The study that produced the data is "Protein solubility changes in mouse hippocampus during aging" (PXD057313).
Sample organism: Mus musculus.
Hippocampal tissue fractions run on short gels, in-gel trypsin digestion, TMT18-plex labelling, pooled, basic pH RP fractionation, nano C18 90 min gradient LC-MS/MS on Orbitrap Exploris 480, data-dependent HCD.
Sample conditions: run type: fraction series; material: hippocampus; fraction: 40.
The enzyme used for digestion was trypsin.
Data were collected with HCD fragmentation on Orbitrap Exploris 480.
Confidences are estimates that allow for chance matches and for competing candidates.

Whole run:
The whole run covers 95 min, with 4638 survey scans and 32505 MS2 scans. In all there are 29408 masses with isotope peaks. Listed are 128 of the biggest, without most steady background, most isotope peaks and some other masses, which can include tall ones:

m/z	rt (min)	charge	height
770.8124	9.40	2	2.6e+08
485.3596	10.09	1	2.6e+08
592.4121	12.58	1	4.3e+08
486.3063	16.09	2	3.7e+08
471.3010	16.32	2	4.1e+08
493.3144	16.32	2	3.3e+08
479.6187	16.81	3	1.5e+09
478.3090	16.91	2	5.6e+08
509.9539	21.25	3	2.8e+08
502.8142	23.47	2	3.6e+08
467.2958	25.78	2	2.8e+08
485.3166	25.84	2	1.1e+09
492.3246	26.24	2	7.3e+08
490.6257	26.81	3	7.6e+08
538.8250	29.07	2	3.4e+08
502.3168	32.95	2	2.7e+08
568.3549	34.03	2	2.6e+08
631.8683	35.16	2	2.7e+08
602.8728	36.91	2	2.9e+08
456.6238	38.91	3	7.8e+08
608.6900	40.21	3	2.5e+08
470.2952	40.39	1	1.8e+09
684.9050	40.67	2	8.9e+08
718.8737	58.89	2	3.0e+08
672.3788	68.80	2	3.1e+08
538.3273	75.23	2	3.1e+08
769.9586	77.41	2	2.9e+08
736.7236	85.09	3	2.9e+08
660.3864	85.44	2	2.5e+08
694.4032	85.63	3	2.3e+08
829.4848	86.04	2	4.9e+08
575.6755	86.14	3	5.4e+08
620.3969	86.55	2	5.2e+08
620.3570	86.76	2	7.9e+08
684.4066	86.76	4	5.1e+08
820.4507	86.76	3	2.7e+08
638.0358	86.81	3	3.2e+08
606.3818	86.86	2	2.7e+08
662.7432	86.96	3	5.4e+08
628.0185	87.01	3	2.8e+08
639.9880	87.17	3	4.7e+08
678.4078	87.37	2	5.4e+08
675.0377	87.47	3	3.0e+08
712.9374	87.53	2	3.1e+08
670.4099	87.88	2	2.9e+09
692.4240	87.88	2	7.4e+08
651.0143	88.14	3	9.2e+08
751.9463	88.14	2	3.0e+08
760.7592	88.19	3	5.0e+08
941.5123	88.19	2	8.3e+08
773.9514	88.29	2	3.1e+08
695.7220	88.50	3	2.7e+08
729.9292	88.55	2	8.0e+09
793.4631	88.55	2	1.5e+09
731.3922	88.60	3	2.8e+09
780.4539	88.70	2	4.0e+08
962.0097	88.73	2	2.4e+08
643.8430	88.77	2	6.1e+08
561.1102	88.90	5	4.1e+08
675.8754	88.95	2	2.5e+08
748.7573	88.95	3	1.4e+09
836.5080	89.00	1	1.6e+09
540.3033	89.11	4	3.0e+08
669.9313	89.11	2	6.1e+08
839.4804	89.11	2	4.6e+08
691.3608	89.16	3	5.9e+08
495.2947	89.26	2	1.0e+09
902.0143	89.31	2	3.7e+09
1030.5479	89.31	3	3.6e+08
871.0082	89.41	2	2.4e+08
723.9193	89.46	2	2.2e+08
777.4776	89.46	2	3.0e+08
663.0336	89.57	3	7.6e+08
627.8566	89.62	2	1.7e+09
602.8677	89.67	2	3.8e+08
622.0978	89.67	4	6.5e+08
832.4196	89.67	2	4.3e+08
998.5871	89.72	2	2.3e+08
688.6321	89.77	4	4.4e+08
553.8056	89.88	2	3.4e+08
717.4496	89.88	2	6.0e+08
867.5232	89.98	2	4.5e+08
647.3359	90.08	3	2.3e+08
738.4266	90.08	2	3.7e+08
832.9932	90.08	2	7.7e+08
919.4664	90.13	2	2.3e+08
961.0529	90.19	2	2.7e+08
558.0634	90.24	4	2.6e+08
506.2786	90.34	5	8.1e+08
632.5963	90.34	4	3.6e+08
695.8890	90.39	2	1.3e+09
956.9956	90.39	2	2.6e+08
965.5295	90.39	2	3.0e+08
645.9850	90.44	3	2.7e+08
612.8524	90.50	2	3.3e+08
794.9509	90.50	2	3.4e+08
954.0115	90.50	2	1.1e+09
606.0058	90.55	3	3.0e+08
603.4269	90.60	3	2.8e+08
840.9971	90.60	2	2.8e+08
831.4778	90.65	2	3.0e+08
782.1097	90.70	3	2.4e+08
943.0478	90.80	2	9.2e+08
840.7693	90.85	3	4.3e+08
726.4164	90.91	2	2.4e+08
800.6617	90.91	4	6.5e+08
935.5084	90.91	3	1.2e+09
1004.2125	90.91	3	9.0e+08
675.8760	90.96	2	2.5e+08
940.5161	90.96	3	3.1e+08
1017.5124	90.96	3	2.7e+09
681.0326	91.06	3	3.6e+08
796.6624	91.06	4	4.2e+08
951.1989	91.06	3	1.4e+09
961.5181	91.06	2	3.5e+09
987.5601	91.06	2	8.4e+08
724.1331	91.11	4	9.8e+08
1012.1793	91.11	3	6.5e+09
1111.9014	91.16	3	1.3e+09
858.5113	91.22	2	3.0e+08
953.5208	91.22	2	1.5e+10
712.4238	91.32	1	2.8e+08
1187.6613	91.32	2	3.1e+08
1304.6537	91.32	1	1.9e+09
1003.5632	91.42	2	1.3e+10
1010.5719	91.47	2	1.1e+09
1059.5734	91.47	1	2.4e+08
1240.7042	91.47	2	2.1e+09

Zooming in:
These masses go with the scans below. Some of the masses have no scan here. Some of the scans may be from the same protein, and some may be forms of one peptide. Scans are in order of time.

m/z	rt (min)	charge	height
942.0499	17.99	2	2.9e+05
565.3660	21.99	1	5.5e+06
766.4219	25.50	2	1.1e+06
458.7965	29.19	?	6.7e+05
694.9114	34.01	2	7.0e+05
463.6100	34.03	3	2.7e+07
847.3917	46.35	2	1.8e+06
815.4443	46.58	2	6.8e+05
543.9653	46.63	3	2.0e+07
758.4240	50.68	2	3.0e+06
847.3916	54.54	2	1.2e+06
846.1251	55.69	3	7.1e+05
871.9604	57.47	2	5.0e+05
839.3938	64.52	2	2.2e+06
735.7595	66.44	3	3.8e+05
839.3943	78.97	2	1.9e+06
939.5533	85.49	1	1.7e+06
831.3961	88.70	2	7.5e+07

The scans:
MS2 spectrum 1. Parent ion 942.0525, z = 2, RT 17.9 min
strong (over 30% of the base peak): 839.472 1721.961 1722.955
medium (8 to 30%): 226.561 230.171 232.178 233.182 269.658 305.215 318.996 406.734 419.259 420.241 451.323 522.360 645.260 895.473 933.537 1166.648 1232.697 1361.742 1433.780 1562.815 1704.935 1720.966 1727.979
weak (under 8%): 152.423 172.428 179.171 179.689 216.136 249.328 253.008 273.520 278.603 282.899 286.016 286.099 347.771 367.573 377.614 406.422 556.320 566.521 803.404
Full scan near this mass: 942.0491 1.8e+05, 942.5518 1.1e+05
Peptide call: (tmtpro)-NHK(tmtpro)EDEAK(tmtpro)
Estimated probability: 0.99
Labelled peaks: 1232.697 -> b5; 419.259 -> b1; 895.473 -> y5; 451.323 -> y1; 1361.742 -> b6; 305.215 -> tag ion; 522.360 -> y2; 933.537 -> p-NH3++; 556.320 -> b2

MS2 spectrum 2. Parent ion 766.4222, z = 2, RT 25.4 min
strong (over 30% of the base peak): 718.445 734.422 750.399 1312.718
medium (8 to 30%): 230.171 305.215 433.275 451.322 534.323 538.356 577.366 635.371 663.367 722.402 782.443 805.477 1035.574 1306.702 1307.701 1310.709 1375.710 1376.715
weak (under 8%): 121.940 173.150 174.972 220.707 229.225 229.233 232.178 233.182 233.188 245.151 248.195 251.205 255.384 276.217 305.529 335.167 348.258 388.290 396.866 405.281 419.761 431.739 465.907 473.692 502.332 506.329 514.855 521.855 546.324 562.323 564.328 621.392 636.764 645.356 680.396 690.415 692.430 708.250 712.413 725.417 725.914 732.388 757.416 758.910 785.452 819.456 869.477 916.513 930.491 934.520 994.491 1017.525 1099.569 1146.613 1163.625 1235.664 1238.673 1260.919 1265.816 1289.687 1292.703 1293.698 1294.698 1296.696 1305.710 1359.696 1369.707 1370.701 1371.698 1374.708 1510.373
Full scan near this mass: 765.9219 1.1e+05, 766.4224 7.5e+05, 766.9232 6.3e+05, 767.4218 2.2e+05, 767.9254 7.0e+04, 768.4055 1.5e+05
Peptide call: (tmtpro)-QTESPM(ox)SK(tmtpro)
Estimated probability: 0.99
Labelled peaks: 734.422 -> p-CH4SO++; 718.445 -> y4-CH4SO; 750.399 -> b4; 663.367 -> b3; 433.275 -> b1; 805.477 -> y5-CH4SO; 1035.574 -> y7-CH4SO; 451.322 -> y1; 722.402 -> a4; 782.443 -> y4; 534.323 -> b2; 538.356 -> y2; 635.371 -> a3; 305.215 -> tag ion; 869.477 -> y5; 405.281 -> a1; 930.491 -> b6-CH4SO; 934.520 -> y6-CH4SO; 1017.525 -> b7-CH4SO; 732.388 -> b4-H2O; 506.329 -> a2; 621.392 -> y3-CH4SO; 1099.569 -> y7; 757.416 -> p-H2O++; 994.491 -> b6; 645.356 -> b3-H2O

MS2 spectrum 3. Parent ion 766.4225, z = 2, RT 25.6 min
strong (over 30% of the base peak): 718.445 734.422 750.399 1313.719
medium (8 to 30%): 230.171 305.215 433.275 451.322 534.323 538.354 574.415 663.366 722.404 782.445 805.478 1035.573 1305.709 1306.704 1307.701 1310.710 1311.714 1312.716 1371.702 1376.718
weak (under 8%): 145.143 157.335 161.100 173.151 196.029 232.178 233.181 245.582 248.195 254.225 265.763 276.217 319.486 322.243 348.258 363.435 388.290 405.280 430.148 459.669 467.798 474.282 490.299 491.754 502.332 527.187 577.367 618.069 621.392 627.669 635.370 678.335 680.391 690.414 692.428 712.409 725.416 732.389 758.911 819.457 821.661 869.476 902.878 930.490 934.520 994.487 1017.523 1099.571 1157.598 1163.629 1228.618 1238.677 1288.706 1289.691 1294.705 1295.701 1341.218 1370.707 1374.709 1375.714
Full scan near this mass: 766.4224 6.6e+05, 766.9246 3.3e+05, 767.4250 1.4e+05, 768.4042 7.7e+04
The same precursor as scan 2 and at about the same time. Shared peaks include scan 2's b3, b4, b6, y1, y2, y4, y5 and y7.
Peptide call: (tmtpro)-QTESPM(ox)SK(tmtpro)
Estimated probability: 0.99
Labelled peaks: 734.422 -> p-CH4SO++; 718.445 -> y4-CH4SO; 750.399 -> b4; 433.275 -> b1; 663.366 -> b3; 805.478 -> y5-CH4SO; 305.215 -> tag ion; 451.322 -> y1; 782.445 -> y4; 1035.573 -> y7-CH4SO; 538.354 -> y2; 722.404 -> a4; 534.323 -> b2; 405.280 -> a1; 621.392 -> y3-CH4SO; 732.389 -> b4-H2O; 869.476 -> y5; 635.370 -> a3; 934.520 -> y6-CH4SO; 1017.523 -> b7-CH4SO; 930.490 -> b6-CH4SO; 1099.571 -> y7; 994.487 -> b6

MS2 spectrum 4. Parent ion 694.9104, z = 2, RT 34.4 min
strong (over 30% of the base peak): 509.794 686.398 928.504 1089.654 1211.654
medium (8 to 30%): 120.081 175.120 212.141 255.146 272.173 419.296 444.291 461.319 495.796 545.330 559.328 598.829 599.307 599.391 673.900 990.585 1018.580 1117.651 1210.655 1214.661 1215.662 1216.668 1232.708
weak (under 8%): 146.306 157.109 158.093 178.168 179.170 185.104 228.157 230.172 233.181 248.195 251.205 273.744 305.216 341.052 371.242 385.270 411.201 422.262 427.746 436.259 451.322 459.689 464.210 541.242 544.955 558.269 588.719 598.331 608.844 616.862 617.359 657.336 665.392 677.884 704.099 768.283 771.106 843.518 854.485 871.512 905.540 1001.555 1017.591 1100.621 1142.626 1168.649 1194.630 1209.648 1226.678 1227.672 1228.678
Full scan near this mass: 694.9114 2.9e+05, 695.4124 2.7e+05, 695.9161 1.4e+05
Peptide call: (tmtpro)-RPANQFVPR
Estimated probability: 0.95
Labelled peaks: 686.398 -> p-NH3++; 928.504 -> y8; 1089.654 -> a7; 509.794 -> b6++; 559.328 -> b7++; 272.173 -> y2; 461.319 -> b1; 255.146 -> y2-NH3; 175.120 -> y1; 1117.651 -> b7; 990.585 -> a6; 1018.580 -> b6; 120.081 -> immonium F; 436.259 -> b5++; 854.485 -> b5-NH3; 305.216 -> tag ion; 843.518 -> a5; 158.093 -> y1-NH3; 1100.621 -> b7-NH3; 427.746 -> b5-NH3++; 411.201 -> internal PANQ; 1001.555 -> b6-NH3; 371.242 -> y3; 871.512 -> b5; 558.269 -> internal PANQF; 657.336 -> internal PANQFV; 157.109 -> y1-H2O

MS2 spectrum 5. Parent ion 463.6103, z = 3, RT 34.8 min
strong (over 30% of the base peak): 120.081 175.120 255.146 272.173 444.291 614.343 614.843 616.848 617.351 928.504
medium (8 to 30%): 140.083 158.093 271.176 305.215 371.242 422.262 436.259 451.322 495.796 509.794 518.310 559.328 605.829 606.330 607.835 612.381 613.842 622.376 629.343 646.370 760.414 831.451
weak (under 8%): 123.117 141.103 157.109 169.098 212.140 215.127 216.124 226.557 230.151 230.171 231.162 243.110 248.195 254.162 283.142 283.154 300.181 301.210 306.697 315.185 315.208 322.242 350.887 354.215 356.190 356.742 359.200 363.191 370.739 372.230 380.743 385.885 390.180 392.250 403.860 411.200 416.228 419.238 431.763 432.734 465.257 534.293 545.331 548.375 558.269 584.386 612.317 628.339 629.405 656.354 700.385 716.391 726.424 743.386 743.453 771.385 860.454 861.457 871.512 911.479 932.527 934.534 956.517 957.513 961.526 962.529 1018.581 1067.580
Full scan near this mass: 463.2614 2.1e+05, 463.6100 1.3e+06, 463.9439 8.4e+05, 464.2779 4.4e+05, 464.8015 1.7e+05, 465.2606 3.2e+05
Same neutral mass as scan 4, in a different charge state and at about the same time. Recurring here: scan 4's b5++, b6, b6++, b7++, y1, y2, y3 and y8.
Peptide call: (tmtpro)-RPANQFVPR
Estimated probability: 0.99
Labelled peaks: 928.504 -> y8; 255.146 -> y2-NH3; 272.173 -> y2; 120.081 -> immonium F; 175.120 -> y1; 436.259 -> b5++; 509.794 -> b6++; 518.310 -> y4; 559.328 -> b7++; 629.343 -> y5-NH3; 831.451 -> y7; 760.414 -> y6; 612.381 -> b3-NH3; 271.176 -> b2-NH3++; 646.370 -> y5; 305.215 -> tag ion; 158.093 -> y1-NH3; 371.242 -> y3; 743.386 -> y6-NH3; 911.479 -> y8-NH3; 306.697 -> b3-NH3++; 141.103 -> internal PA-CO; 372.230 -> b4++; 558.269 -> internal PANQF; 283.142 -> internal PAN; 629.405 -> b3; 169.098 -> internal PA; 411.200 -> internal PANQ; 157.109 -> y1-H2O; 231.162 -> b1++; 1018.581 -> b6; 726.424 -> b4-NH3; 254.162 -> y2-H2O; 354.215 -> y3-NH3; 416.228 -> y7++; 390.180 -> internal NQF; 315.208 -> b3++; 871.512 -> b5; 743.453 -> b4; 243.110 -> internal NQ

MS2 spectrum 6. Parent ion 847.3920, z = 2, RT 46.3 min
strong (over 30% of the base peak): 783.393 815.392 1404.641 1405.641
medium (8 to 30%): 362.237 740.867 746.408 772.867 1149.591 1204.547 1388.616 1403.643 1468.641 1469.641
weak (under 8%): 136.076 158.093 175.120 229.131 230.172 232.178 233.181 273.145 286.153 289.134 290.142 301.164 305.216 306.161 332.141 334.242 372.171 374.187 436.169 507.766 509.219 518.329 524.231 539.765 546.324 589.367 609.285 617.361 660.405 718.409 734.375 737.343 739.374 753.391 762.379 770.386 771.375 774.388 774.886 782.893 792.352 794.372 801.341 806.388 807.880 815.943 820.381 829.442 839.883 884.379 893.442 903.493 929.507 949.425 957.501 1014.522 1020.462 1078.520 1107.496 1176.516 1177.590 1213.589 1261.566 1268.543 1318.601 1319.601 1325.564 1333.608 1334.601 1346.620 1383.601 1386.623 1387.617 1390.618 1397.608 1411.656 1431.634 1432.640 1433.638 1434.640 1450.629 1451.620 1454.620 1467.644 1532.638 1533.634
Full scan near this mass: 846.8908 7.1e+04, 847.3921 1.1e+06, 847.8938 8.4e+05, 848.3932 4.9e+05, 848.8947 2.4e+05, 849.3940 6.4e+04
Peptide call: (tmtpro)-GPSAEM(ox)QGYM(ox)MR
Estimated probability: 0.90
Labelled peaks: 815.392 -> p-CH4SO++; 362.237 -> b1; 746.408 -> b5; 1388.616 -> b10; 617.361 -> b4; 175.120 -> y1; 718.409 -> a5; 546.324 -> b3; 136.076 -> immonium Y; 1014.522 -> b8-CH4SO; 1268.543 -> y11-CH4SO; 737.343 -> y6-CH4SO; 306.161 -> y2; 289.134 -> y2-NH3; 829.442 -> b6-CH4SO; 158.093 -> y1-NH3; 884.379 -> y7-CH4SO; 957.501 -> b7-CH4SO; 305.216 -> tag ion; 609.285 -> y5-CH4SO; 801.341 -> y6; 518.329 -> a3; 1177.590 -> b9-CH4SO; 893.442 -> b6; 1078.520 -> b8; 589.367 -> a4; 334.242 -> a1; 436.169 -> y3-NH3

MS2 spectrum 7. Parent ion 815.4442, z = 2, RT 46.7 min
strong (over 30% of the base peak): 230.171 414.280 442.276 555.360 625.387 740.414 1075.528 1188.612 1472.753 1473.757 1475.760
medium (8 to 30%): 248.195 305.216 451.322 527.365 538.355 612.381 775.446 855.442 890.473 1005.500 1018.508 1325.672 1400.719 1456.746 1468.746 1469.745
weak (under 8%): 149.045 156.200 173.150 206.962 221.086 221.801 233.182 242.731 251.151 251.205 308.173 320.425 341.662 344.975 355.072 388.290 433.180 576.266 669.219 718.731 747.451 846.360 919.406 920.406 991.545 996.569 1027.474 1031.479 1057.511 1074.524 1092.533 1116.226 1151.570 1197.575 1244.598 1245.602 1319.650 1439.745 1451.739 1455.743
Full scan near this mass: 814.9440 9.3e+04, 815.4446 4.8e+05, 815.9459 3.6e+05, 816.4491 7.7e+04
Peptide call: (tmtpro)-HIGYDDSSK(tmtpro)
Estimated probability: 0.99
Labelled peaks: 442.276 -> b1; 414.280 -> a1; 555.360 -> b2; 1075.528 -> y7; 625.387 -> y3; 1188.612 -> y8; 740.414 -> y4; 1005.500 -> b6; 305.216 -> tag ion; 890.473 -> b5; 855.442 -> y5; 612.381 -> b3; 527.365 -> a2; 451.322 -> y1; 775.446 -> b4; 538.355 -> y2; 1018.508 -> y6; 747.451 -> a4; 1074.524 -> b7-H2O; 1092.533 -> b7; 1057.511 -> y7-H2O

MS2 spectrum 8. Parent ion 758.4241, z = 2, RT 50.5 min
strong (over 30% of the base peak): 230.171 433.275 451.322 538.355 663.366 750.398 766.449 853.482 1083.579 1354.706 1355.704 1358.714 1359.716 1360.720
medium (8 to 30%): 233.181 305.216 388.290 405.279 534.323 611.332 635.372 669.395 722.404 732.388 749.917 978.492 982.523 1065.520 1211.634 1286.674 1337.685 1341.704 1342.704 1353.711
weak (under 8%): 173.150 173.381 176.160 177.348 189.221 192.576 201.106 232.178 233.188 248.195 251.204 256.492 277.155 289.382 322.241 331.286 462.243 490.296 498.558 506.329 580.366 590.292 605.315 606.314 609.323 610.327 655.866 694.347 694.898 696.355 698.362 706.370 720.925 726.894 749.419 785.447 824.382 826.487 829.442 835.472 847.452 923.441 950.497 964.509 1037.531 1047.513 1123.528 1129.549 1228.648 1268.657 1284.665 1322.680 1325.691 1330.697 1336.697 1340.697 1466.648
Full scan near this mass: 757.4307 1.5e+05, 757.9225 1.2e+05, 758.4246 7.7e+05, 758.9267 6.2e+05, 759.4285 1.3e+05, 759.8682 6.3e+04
Compared with scan 2, this peptide measures about 16.00 Da lighter. Shared peaks include scan 2's b1, b2, b3, b4, y1 and y2. Shifted by that mass: scan 2's b6 to 978.492, y4 to 766.449, y5 to 853.482, y7 to 1083.579.
Peptide call: (tmtpro)-QTESPMSK(tmtpro)
Estimated probability: 0.99
Labelled peaks: 766.449 -> y4; 750.398 -> b4; 433.275 -> b1; 663.366 -> b3; 853.482 -> y5; 538.355 -> y2; 451.322 -> y1; 1083.579 -> y7; 305.216 -> tag ion; 534.323 -> b2; 978.492 -> b6; 1065.520 -> b7; 405.279 -> a1; 635.372 -> a3; 982.523 -> y6; 722.404 -> a4; 732.388 -> b4-H2O; 749.917 -> p-NH3++; 669.395 -> y3; 506.329 -> a2; 835.472 -> y5-H2O; 1047.513 -> b7-H2O; 950.497 -> a6; 847.452 -> b5; 749.419 -> p-H2O++; 1037.531 -> a7; 829.442 -> b5-H2O; 964.509 -> y6-H2O

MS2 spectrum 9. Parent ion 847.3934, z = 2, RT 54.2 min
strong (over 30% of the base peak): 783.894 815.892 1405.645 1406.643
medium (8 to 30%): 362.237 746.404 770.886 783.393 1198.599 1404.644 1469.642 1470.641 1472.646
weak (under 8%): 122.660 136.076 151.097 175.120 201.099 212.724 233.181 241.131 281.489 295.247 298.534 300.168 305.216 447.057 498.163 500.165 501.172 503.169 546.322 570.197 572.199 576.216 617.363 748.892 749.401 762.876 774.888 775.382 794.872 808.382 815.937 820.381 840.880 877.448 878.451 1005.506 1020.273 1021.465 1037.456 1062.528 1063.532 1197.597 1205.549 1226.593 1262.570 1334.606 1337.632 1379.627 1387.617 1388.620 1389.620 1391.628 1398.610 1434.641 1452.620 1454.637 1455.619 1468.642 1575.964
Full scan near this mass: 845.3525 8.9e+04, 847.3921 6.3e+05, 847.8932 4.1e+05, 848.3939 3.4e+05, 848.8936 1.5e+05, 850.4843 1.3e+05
Same precursor as scan 6, but 8 min later. A modification may sit on another residue here, which would move the fragments between the two sites. The peaks in common include scan 6's b1, b3, b4, b5 and y1.
Peptide call: (tmtpro)-GPSAEMQGYM(ox)M(ox)R
Estimated probability: 0.90
Labelled peaks: 362.237 -> b1; 746.404 -> b5; 175.120 -> y1; 305.216 -> tag ion; 1005.506 -> b7; 877.448 -> b6; 546.322 -> b3; 617.363 -> b4; 136.076 -> immonium Y; 1062.528 -> b8

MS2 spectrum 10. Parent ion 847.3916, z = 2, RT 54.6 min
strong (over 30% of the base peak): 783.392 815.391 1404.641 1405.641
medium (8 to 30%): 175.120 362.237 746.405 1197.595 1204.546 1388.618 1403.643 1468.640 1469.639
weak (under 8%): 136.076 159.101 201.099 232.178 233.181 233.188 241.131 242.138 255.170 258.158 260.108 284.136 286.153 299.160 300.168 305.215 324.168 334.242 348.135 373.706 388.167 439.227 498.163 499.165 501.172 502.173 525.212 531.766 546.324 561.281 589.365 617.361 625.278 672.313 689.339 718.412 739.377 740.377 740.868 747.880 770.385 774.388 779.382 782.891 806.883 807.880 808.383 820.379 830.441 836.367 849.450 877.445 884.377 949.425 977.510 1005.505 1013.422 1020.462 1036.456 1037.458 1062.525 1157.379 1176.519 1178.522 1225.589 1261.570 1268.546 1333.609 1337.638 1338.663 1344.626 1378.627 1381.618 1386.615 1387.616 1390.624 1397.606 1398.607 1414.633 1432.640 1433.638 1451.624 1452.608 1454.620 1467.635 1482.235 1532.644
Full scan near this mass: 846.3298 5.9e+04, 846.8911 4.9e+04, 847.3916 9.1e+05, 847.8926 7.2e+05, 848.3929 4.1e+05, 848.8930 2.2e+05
The same precursor as scan 6, but 8 min later. A modification may sit on another residue here, which would move the fragments between the two sites. The peaks in common include that scan's b1, b3, b4, b5 and y1.
Peptide call: (tmtpro)-GPSAEMQGYM(ox)M(ox)R
Estimated probability: 0.90
Labelled peaks: 815.391 -> p-CH4SO++; 1197.595 -> a9; 746.405 -> b5; 362.237 -> b1; 175.120 -> y1; 877.445 -> b6; 1062.525 -> b8; 617.361 -> b4; 305.215 -> tag ion; 546.324 -> b3; 1005.505 -> b7; 977.510 -> a7; 136.076 -> immonium Y; 1268.546 -> y11-CH4SO; 258.158 -> y2-CH4SO; 589.365 -> a4; 849.450 -> a6; 1225.589 -> b9; 718.412 -> a5; 625.278 -> y5-CH4SO; 884.377 -> y7-CH4SO; 1013.422 -> y8-CH4SO; 334.242 -> a1

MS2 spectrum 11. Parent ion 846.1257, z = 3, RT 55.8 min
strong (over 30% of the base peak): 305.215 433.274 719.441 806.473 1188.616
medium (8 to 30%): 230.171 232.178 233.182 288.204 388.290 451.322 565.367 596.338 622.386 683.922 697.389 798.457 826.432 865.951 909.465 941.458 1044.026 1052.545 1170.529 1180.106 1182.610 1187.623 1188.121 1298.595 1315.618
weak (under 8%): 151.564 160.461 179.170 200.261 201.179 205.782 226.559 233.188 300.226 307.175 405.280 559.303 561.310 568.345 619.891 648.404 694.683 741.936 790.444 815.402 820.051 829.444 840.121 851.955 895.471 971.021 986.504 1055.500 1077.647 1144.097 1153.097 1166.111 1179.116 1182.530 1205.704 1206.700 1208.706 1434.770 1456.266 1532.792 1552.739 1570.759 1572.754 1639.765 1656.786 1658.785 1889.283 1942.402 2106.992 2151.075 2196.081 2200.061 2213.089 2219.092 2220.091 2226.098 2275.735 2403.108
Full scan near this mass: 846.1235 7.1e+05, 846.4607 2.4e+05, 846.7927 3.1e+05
Peptide call: (tmtpro)-QYTEDNDQK(tmtpro)SPGNK(tmtpro)
Estimated probability: 0.99
Labelled peaks: 719.441 -> y4; 806.473 -> y5; 433.274 -> b1; 305.215 -> tag ion; 1170.529 -> b7; 941.458 -> b5; 451.322 -> y1; 596.338 -> b2; 865.951 -> b9++; 826.432 -> b4; 697.389 -> b3; 1298.595 -> b8; 683.922 -> y7++; 798.457 -> y9++; 1044.026 -> y13-NH3++; 909.465 -> b10++; 622.386 -> y3; 1052.545 -> y13++; 565.367 -> y2; 568.345 -> a2; 1055.500 -> b6; 840.121 -> p-H2O+++; 619.891 -> y6++; 790.444 -> internal NDQK(tmtpro); 971.021 -> y12++; 405.280 -> a1; 986.504 -> b12++; 648.404 -> internal QK(tmtpro)S

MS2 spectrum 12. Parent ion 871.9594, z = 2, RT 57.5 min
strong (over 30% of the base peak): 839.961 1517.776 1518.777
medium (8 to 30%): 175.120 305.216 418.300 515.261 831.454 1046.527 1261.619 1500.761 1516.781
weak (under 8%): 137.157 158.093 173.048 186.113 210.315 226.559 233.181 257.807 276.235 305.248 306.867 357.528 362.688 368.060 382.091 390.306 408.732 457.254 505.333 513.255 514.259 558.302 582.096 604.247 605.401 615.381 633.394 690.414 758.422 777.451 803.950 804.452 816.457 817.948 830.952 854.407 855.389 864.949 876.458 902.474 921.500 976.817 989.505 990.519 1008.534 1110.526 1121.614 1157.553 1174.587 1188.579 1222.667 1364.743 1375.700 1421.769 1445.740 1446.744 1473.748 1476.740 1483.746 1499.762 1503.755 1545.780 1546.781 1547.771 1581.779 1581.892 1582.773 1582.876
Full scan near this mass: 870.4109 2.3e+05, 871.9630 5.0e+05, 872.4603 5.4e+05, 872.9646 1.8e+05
Peptide call: (tmtpro)-LSQGSGSSITAAGM(ox)R
Estimated probability: 0.99
Labelled peaks: 839.961 -> p-CH4SO++; 1261.619 -> y14-CH4SO; 418.300 -> b1; 1046.527 -> y12-CH4SO; 175.120 -> y1; 305.216 -> tag ion; 505.333 -> b2; 558.302 -> y6-CH4SO; 1008.534 -> b8; 633.394 -> b3; 1174.587 -> y13-CH4SO; 1121.614 -> b9; 990.519 -> b8-H2O; 158.093 -> y1-NH3; 605.401 -> a3; 390.306 -> a1; 1222.667 -> b10; 902.474 -> y10-CH4SO; 816.457 -> b6-H2O; 989.505 -> y11-CH4SO; 921.500 -> b7; 1110.526 -> y12; 457.254 -> y5-CH4SO; 777.451 -> b5; 1364.743 -> b12; 690.414 -> b4; 758.422 -> y8-CH4SO; 1421.769 -> b13; 615.381 -> b3-H2O

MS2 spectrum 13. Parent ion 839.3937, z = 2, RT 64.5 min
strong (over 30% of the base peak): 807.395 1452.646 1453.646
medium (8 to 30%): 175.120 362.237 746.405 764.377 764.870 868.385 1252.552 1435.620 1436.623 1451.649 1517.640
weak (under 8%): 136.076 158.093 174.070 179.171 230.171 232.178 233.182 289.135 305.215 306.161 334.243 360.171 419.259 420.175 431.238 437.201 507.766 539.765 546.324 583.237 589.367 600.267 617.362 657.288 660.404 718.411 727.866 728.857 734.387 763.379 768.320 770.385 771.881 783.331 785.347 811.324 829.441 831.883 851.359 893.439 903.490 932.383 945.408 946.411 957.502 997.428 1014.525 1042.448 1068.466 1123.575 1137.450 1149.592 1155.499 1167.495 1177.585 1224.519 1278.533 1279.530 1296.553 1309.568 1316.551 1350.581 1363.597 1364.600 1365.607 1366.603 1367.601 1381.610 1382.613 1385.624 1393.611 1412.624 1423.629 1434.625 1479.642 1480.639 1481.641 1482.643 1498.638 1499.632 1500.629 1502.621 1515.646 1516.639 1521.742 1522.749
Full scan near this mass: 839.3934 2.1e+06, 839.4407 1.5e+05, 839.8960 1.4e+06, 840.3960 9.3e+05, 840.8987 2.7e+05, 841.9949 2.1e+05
Relative to scan 10, this peptide measures about 16.00 Da lighter. Shared peaks include that scan's b1, b3, b4, b5 and y1.
Peptide call: (tmtpro)-GPSAEM(ox)QGYMMR
Estimated probability: 0.90
Labelled peaks: 807.395 -> p-CH4SO++; 746.405 -> b5; 175.120 -> y1; 1252.552 -> y11-CH4SO; 868.385 -> y7-CH4SO; 362.237 -> b1; 617.362 -> b4; 657.288 -> y5; 289.135 -> y2-NH3; 785.347 -> y6; 136.076 -> immonium Y; 305.215 -> tag ion; 1014.525 -> b8-CH4SO; 546.324 -> b3; 718.411 -> a5; 1177.585 -> b9-CH4SO; 420.175 -> y3-NH3; 997.428 -> y8-CH4SO; 158.093 -> y1-NH3; 1155.499 -> y10-CH4SO; 957.502 -> b7-CH4SO; 306.161 -> y2; 768.320 -> y6-NH3; 1068.466 -> y9-CH4SO; 589.367 -> a4; 334.243 -> a1; 437.201 -> y3; 829.441 -> b6-CH4SO; 600.267 -> y4; 893.439 -> b6; 583.237 -> y4-NH3; 1316.551 -> y11; 932.383 -> y7

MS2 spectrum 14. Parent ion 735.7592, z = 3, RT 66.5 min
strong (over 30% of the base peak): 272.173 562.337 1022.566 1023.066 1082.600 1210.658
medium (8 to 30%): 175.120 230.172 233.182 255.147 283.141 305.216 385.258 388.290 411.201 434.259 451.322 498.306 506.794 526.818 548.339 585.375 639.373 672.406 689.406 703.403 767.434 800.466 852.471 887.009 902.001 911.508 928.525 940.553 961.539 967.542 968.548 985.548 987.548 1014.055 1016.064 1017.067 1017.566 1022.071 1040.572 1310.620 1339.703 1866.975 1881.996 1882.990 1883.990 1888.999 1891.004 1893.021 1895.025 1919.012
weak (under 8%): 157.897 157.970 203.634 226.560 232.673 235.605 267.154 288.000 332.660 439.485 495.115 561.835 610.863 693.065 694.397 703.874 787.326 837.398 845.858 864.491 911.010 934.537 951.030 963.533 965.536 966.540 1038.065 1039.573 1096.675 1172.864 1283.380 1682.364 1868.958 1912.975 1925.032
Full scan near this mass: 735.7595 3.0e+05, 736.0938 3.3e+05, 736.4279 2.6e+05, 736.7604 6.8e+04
Peptide call: (tmtpro)-EK(tmtpro)EGAPGQQSTVLPR
Estimated probability: 0.99
Labelled peaks: 1082.600 -> y10; 562.337 -> b5++; 1210.658 -> y12; 272.173 -> y2; 672.406 -> y6; 526.818 -> b4++; 255.147 -> y2-NH3; 985.548 -> y9; 434.259 -> b1; 175.120 -> y1; 385.258 -> y3; 498.306 -> b3++; 703.403 -> b8++; 800.466 -> y7; 767.434 -> b9++; 902.001 -> b12-H2O++; 283.141 -> internal PGQ; 305.216 -> tag ion; 1339.703 -> y13; 639.373 -> b7++; 852.471 -> b11-H2O++; 967.542 -> b13++; 585.375 -> y5; 411.201 -> internal PGQQ; 928.525 -> y8; 911.508 -> b12++ iso1; 610.863 -> b6++; 911.010 -> b12++; 694.397 -> b8-H2O++

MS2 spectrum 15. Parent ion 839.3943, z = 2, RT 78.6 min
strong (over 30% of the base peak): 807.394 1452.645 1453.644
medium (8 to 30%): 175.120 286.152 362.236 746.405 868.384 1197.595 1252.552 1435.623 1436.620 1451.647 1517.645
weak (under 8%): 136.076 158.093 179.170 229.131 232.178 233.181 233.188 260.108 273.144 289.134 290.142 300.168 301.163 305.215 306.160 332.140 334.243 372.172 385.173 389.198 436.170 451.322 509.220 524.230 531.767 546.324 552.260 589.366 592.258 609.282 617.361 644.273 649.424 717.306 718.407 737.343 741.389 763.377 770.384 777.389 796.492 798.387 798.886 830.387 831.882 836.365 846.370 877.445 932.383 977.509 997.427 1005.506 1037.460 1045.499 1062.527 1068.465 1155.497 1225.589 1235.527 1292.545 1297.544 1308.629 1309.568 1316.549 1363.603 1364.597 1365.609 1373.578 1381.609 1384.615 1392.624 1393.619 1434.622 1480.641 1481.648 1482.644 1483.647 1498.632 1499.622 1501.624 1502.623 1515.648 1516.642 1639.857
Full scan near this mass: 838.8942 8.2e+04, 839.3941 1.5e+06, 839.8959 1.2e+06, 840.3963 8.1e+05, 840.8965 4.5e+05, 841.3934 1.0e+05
Same precursor as scan 13, but 14 min later. A modification may sit on another residue here, which would move the fragments between the two sites. The peaks in common include scan 13's b1, b3, b4, b5, y1, y2, y7 and y11.
Peptide call: (tmtpro)-GPSAEMQGYM(ox)MR
Estimated probability: 0.99
Labelled peaks: 807.394 -> p-CH4SO++; 746.405 -> b5; 868.384 -> y7-CH4SO; 1252.552 -> y11-CH4SO; 175.120 -> y1; 1197.595 -> a9; 362.236 -> b1; 877.445 -> b6; 617.361 -> b4; 1062.527 -> b8; 1005.506 -> b7; 306.160 -> y2; 305.215 -> tag ion; 1068.465 -> y9-CH4SO; 289.134 -> y2-NH3; 136.076 -> immonium Y; 997.427 -> y8-CH4SO; 546.324 -> b3; 1225.589 -> b9; 977.509 -> a7; 609.282 -> y5-CH4SO; 334.243 -> a1; 737.343 -> y6-CH4SO; 1316.549 -> y11; 436.170 -> y3-NH3; 389.198 -> y3-CH4SO; 158.093 -> y1-NH3; 552.260 -> y4-CH4SO; 718.407 -> a5; 1155.497 -> y10-CH4SO; 589.366 -> a4; 830.387 -> p-H2O++; 1308.629 -> b10-CH4SO; 1045.499 -> b8-NH3; 932.383 -> y7

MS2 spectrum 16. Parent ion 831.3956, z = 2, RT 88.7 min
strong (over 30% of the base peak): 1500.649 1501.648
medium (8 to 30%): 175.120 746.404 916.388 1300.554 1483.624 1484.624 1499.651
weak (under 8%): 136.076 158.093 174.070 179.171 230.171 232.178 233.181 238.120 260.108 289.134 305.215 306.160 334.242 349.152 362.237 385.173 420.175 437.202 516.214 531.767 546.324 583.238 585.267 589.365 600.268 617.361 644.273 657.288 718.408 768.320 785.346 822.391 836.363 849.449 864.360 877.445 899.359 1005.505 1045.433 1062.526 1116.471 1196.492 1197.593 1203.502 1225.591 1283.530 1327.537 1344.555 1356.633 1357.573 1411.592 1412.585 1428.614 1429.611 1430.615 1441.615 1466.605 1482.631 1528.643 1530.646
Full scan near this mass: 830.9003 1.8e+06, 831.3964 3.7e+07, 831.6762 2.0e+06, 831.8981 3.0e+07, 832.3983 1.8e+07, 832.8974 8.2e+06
Against scan 13, this peptide measures about 16.00 Da lighter. The peaks in common include scan 13's b4, b5, y1, y2, y3, y4, y5 and y6. Moved by the same mass: that scan's b6 to 877.445, y7 to 916.388, y11 to 1300.554.
Peptide call: (tmtpro)-GPSAEMQGYMMR
Estimated probability: 0.99
Labelled peaks: 916.388 -> y7; 746.404 -> b5; 175.120 -> y1; 1300.554 -> y11; 362.237 -> b1; 1062.526 -> b8; 136.076 -> immonium Y; 657.288 -> y5; 877.445 -> b6; 617.361 -> b4; 289.134 -> y2-NH3; 1116.471 -> y9; 385.173 -> internal PSAE; 785.346 -> y6; 1225.591 -> b9; 420.175 -> y3-NH3; 305.215 -> tag ion; 1005.505 -> b7; 158.093 -> y1-NH3; 334.242 -> a1; 306.160 -> y2; 1045.433 -> y8; 437.202 -> y3; 546.324 -> b3; 1203.502 -> y10; 600.268 -> y4; 644.273 -> internal PSAEMQ; 349.152 -> internal QGY; 1197.593 -> a9; 1283.530 -> y11-NH3; 1356.633 -> b10; 718.408 -> a5; 516.214 -> internal PSAEM; 589.365 -> a4; 899.359 -> y7-NH3; 822.391 -> p-H2O++; 768.320 -> y6-NH3; 849.449 -> a6; 583.238 -> y4-NH3

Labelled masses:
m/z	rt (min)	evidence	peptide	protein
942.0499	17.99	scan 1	(tmtpro)-NHK(tmtpro)EDEAK(tmtpro)	Ap3d1
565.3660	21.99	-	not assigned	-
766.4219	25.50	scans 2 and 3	(tmtpro)-QTESPM(ox)SK(tmtpro)	Map7d2
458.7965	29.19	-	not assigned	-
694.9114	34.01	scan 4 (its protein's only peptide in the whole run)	(tmtpro)-RPANQFVPR	Csnk2b (rests on one peptide)
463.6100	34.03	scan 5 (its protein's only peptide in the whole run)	(tmtpro)-RPANQFVPR	Csnk2b (rests on one peptide)
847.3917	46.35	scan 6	(tmtpro)-GPSAEM(ox)QGYM(ox)MR	Syngap1
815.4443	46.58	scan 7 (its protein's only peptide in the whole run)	(tmtpro)-HIGYDDSSK(tmtpro)	Mat2a (rests on one peptide)
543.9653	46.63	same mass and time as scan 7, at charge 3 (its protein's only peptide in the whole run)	(tmtpro)-HIGYDDSSK(tmtpro)	Mat2a (rests on one peptide)
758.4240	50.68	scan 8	(tmtpro)-QTESPMSK(tmtpro)	Map7d2
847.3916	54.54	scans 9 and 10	(tmtpro)-GPSAEMQGYM(ox)M(ox)R	Syngap1
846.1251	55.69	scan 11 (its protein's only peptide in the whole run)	(tmtpro)-QYTEDNDQK(tmtpro)SPGNK(tmtpro)	Mios (rests on one peptide)
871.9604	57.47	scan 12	(tmtpro)-LSQGSGSSITAAGM(ox)R	Syngap1
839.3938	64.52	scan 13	(tmtpro)-GPSAEM(ox)QGYMMR	Syngap1
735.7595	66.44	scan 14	(tmtpro)-EK(tmtpro)EGAPGQQSTVLPR	Map7d2
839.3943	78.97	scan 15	(tmtpro)-GPSAEMQGYM(ox)MR	Syngap1
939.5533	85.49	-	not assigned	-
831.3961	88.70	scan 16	(tmtpro)-GPSAEMQGYMMR	Syngap1

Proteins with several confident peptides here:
- Scans 2, 3, 8 and 14: 2 peptides of MAP7 domain-containing protein 2 (Map7d2, A2AG50). These scans cover residues 229-236 and 384-398 of its 781 residues.
- Scans 6, 9, 10, 12, 13, 15 and 16: 2 peptides of Ras/Rap GTPase-activating protein SynGAP (Syngap1, F6SEU4). These scans cover residues 750-761 and 891-905 of its 1340 residues.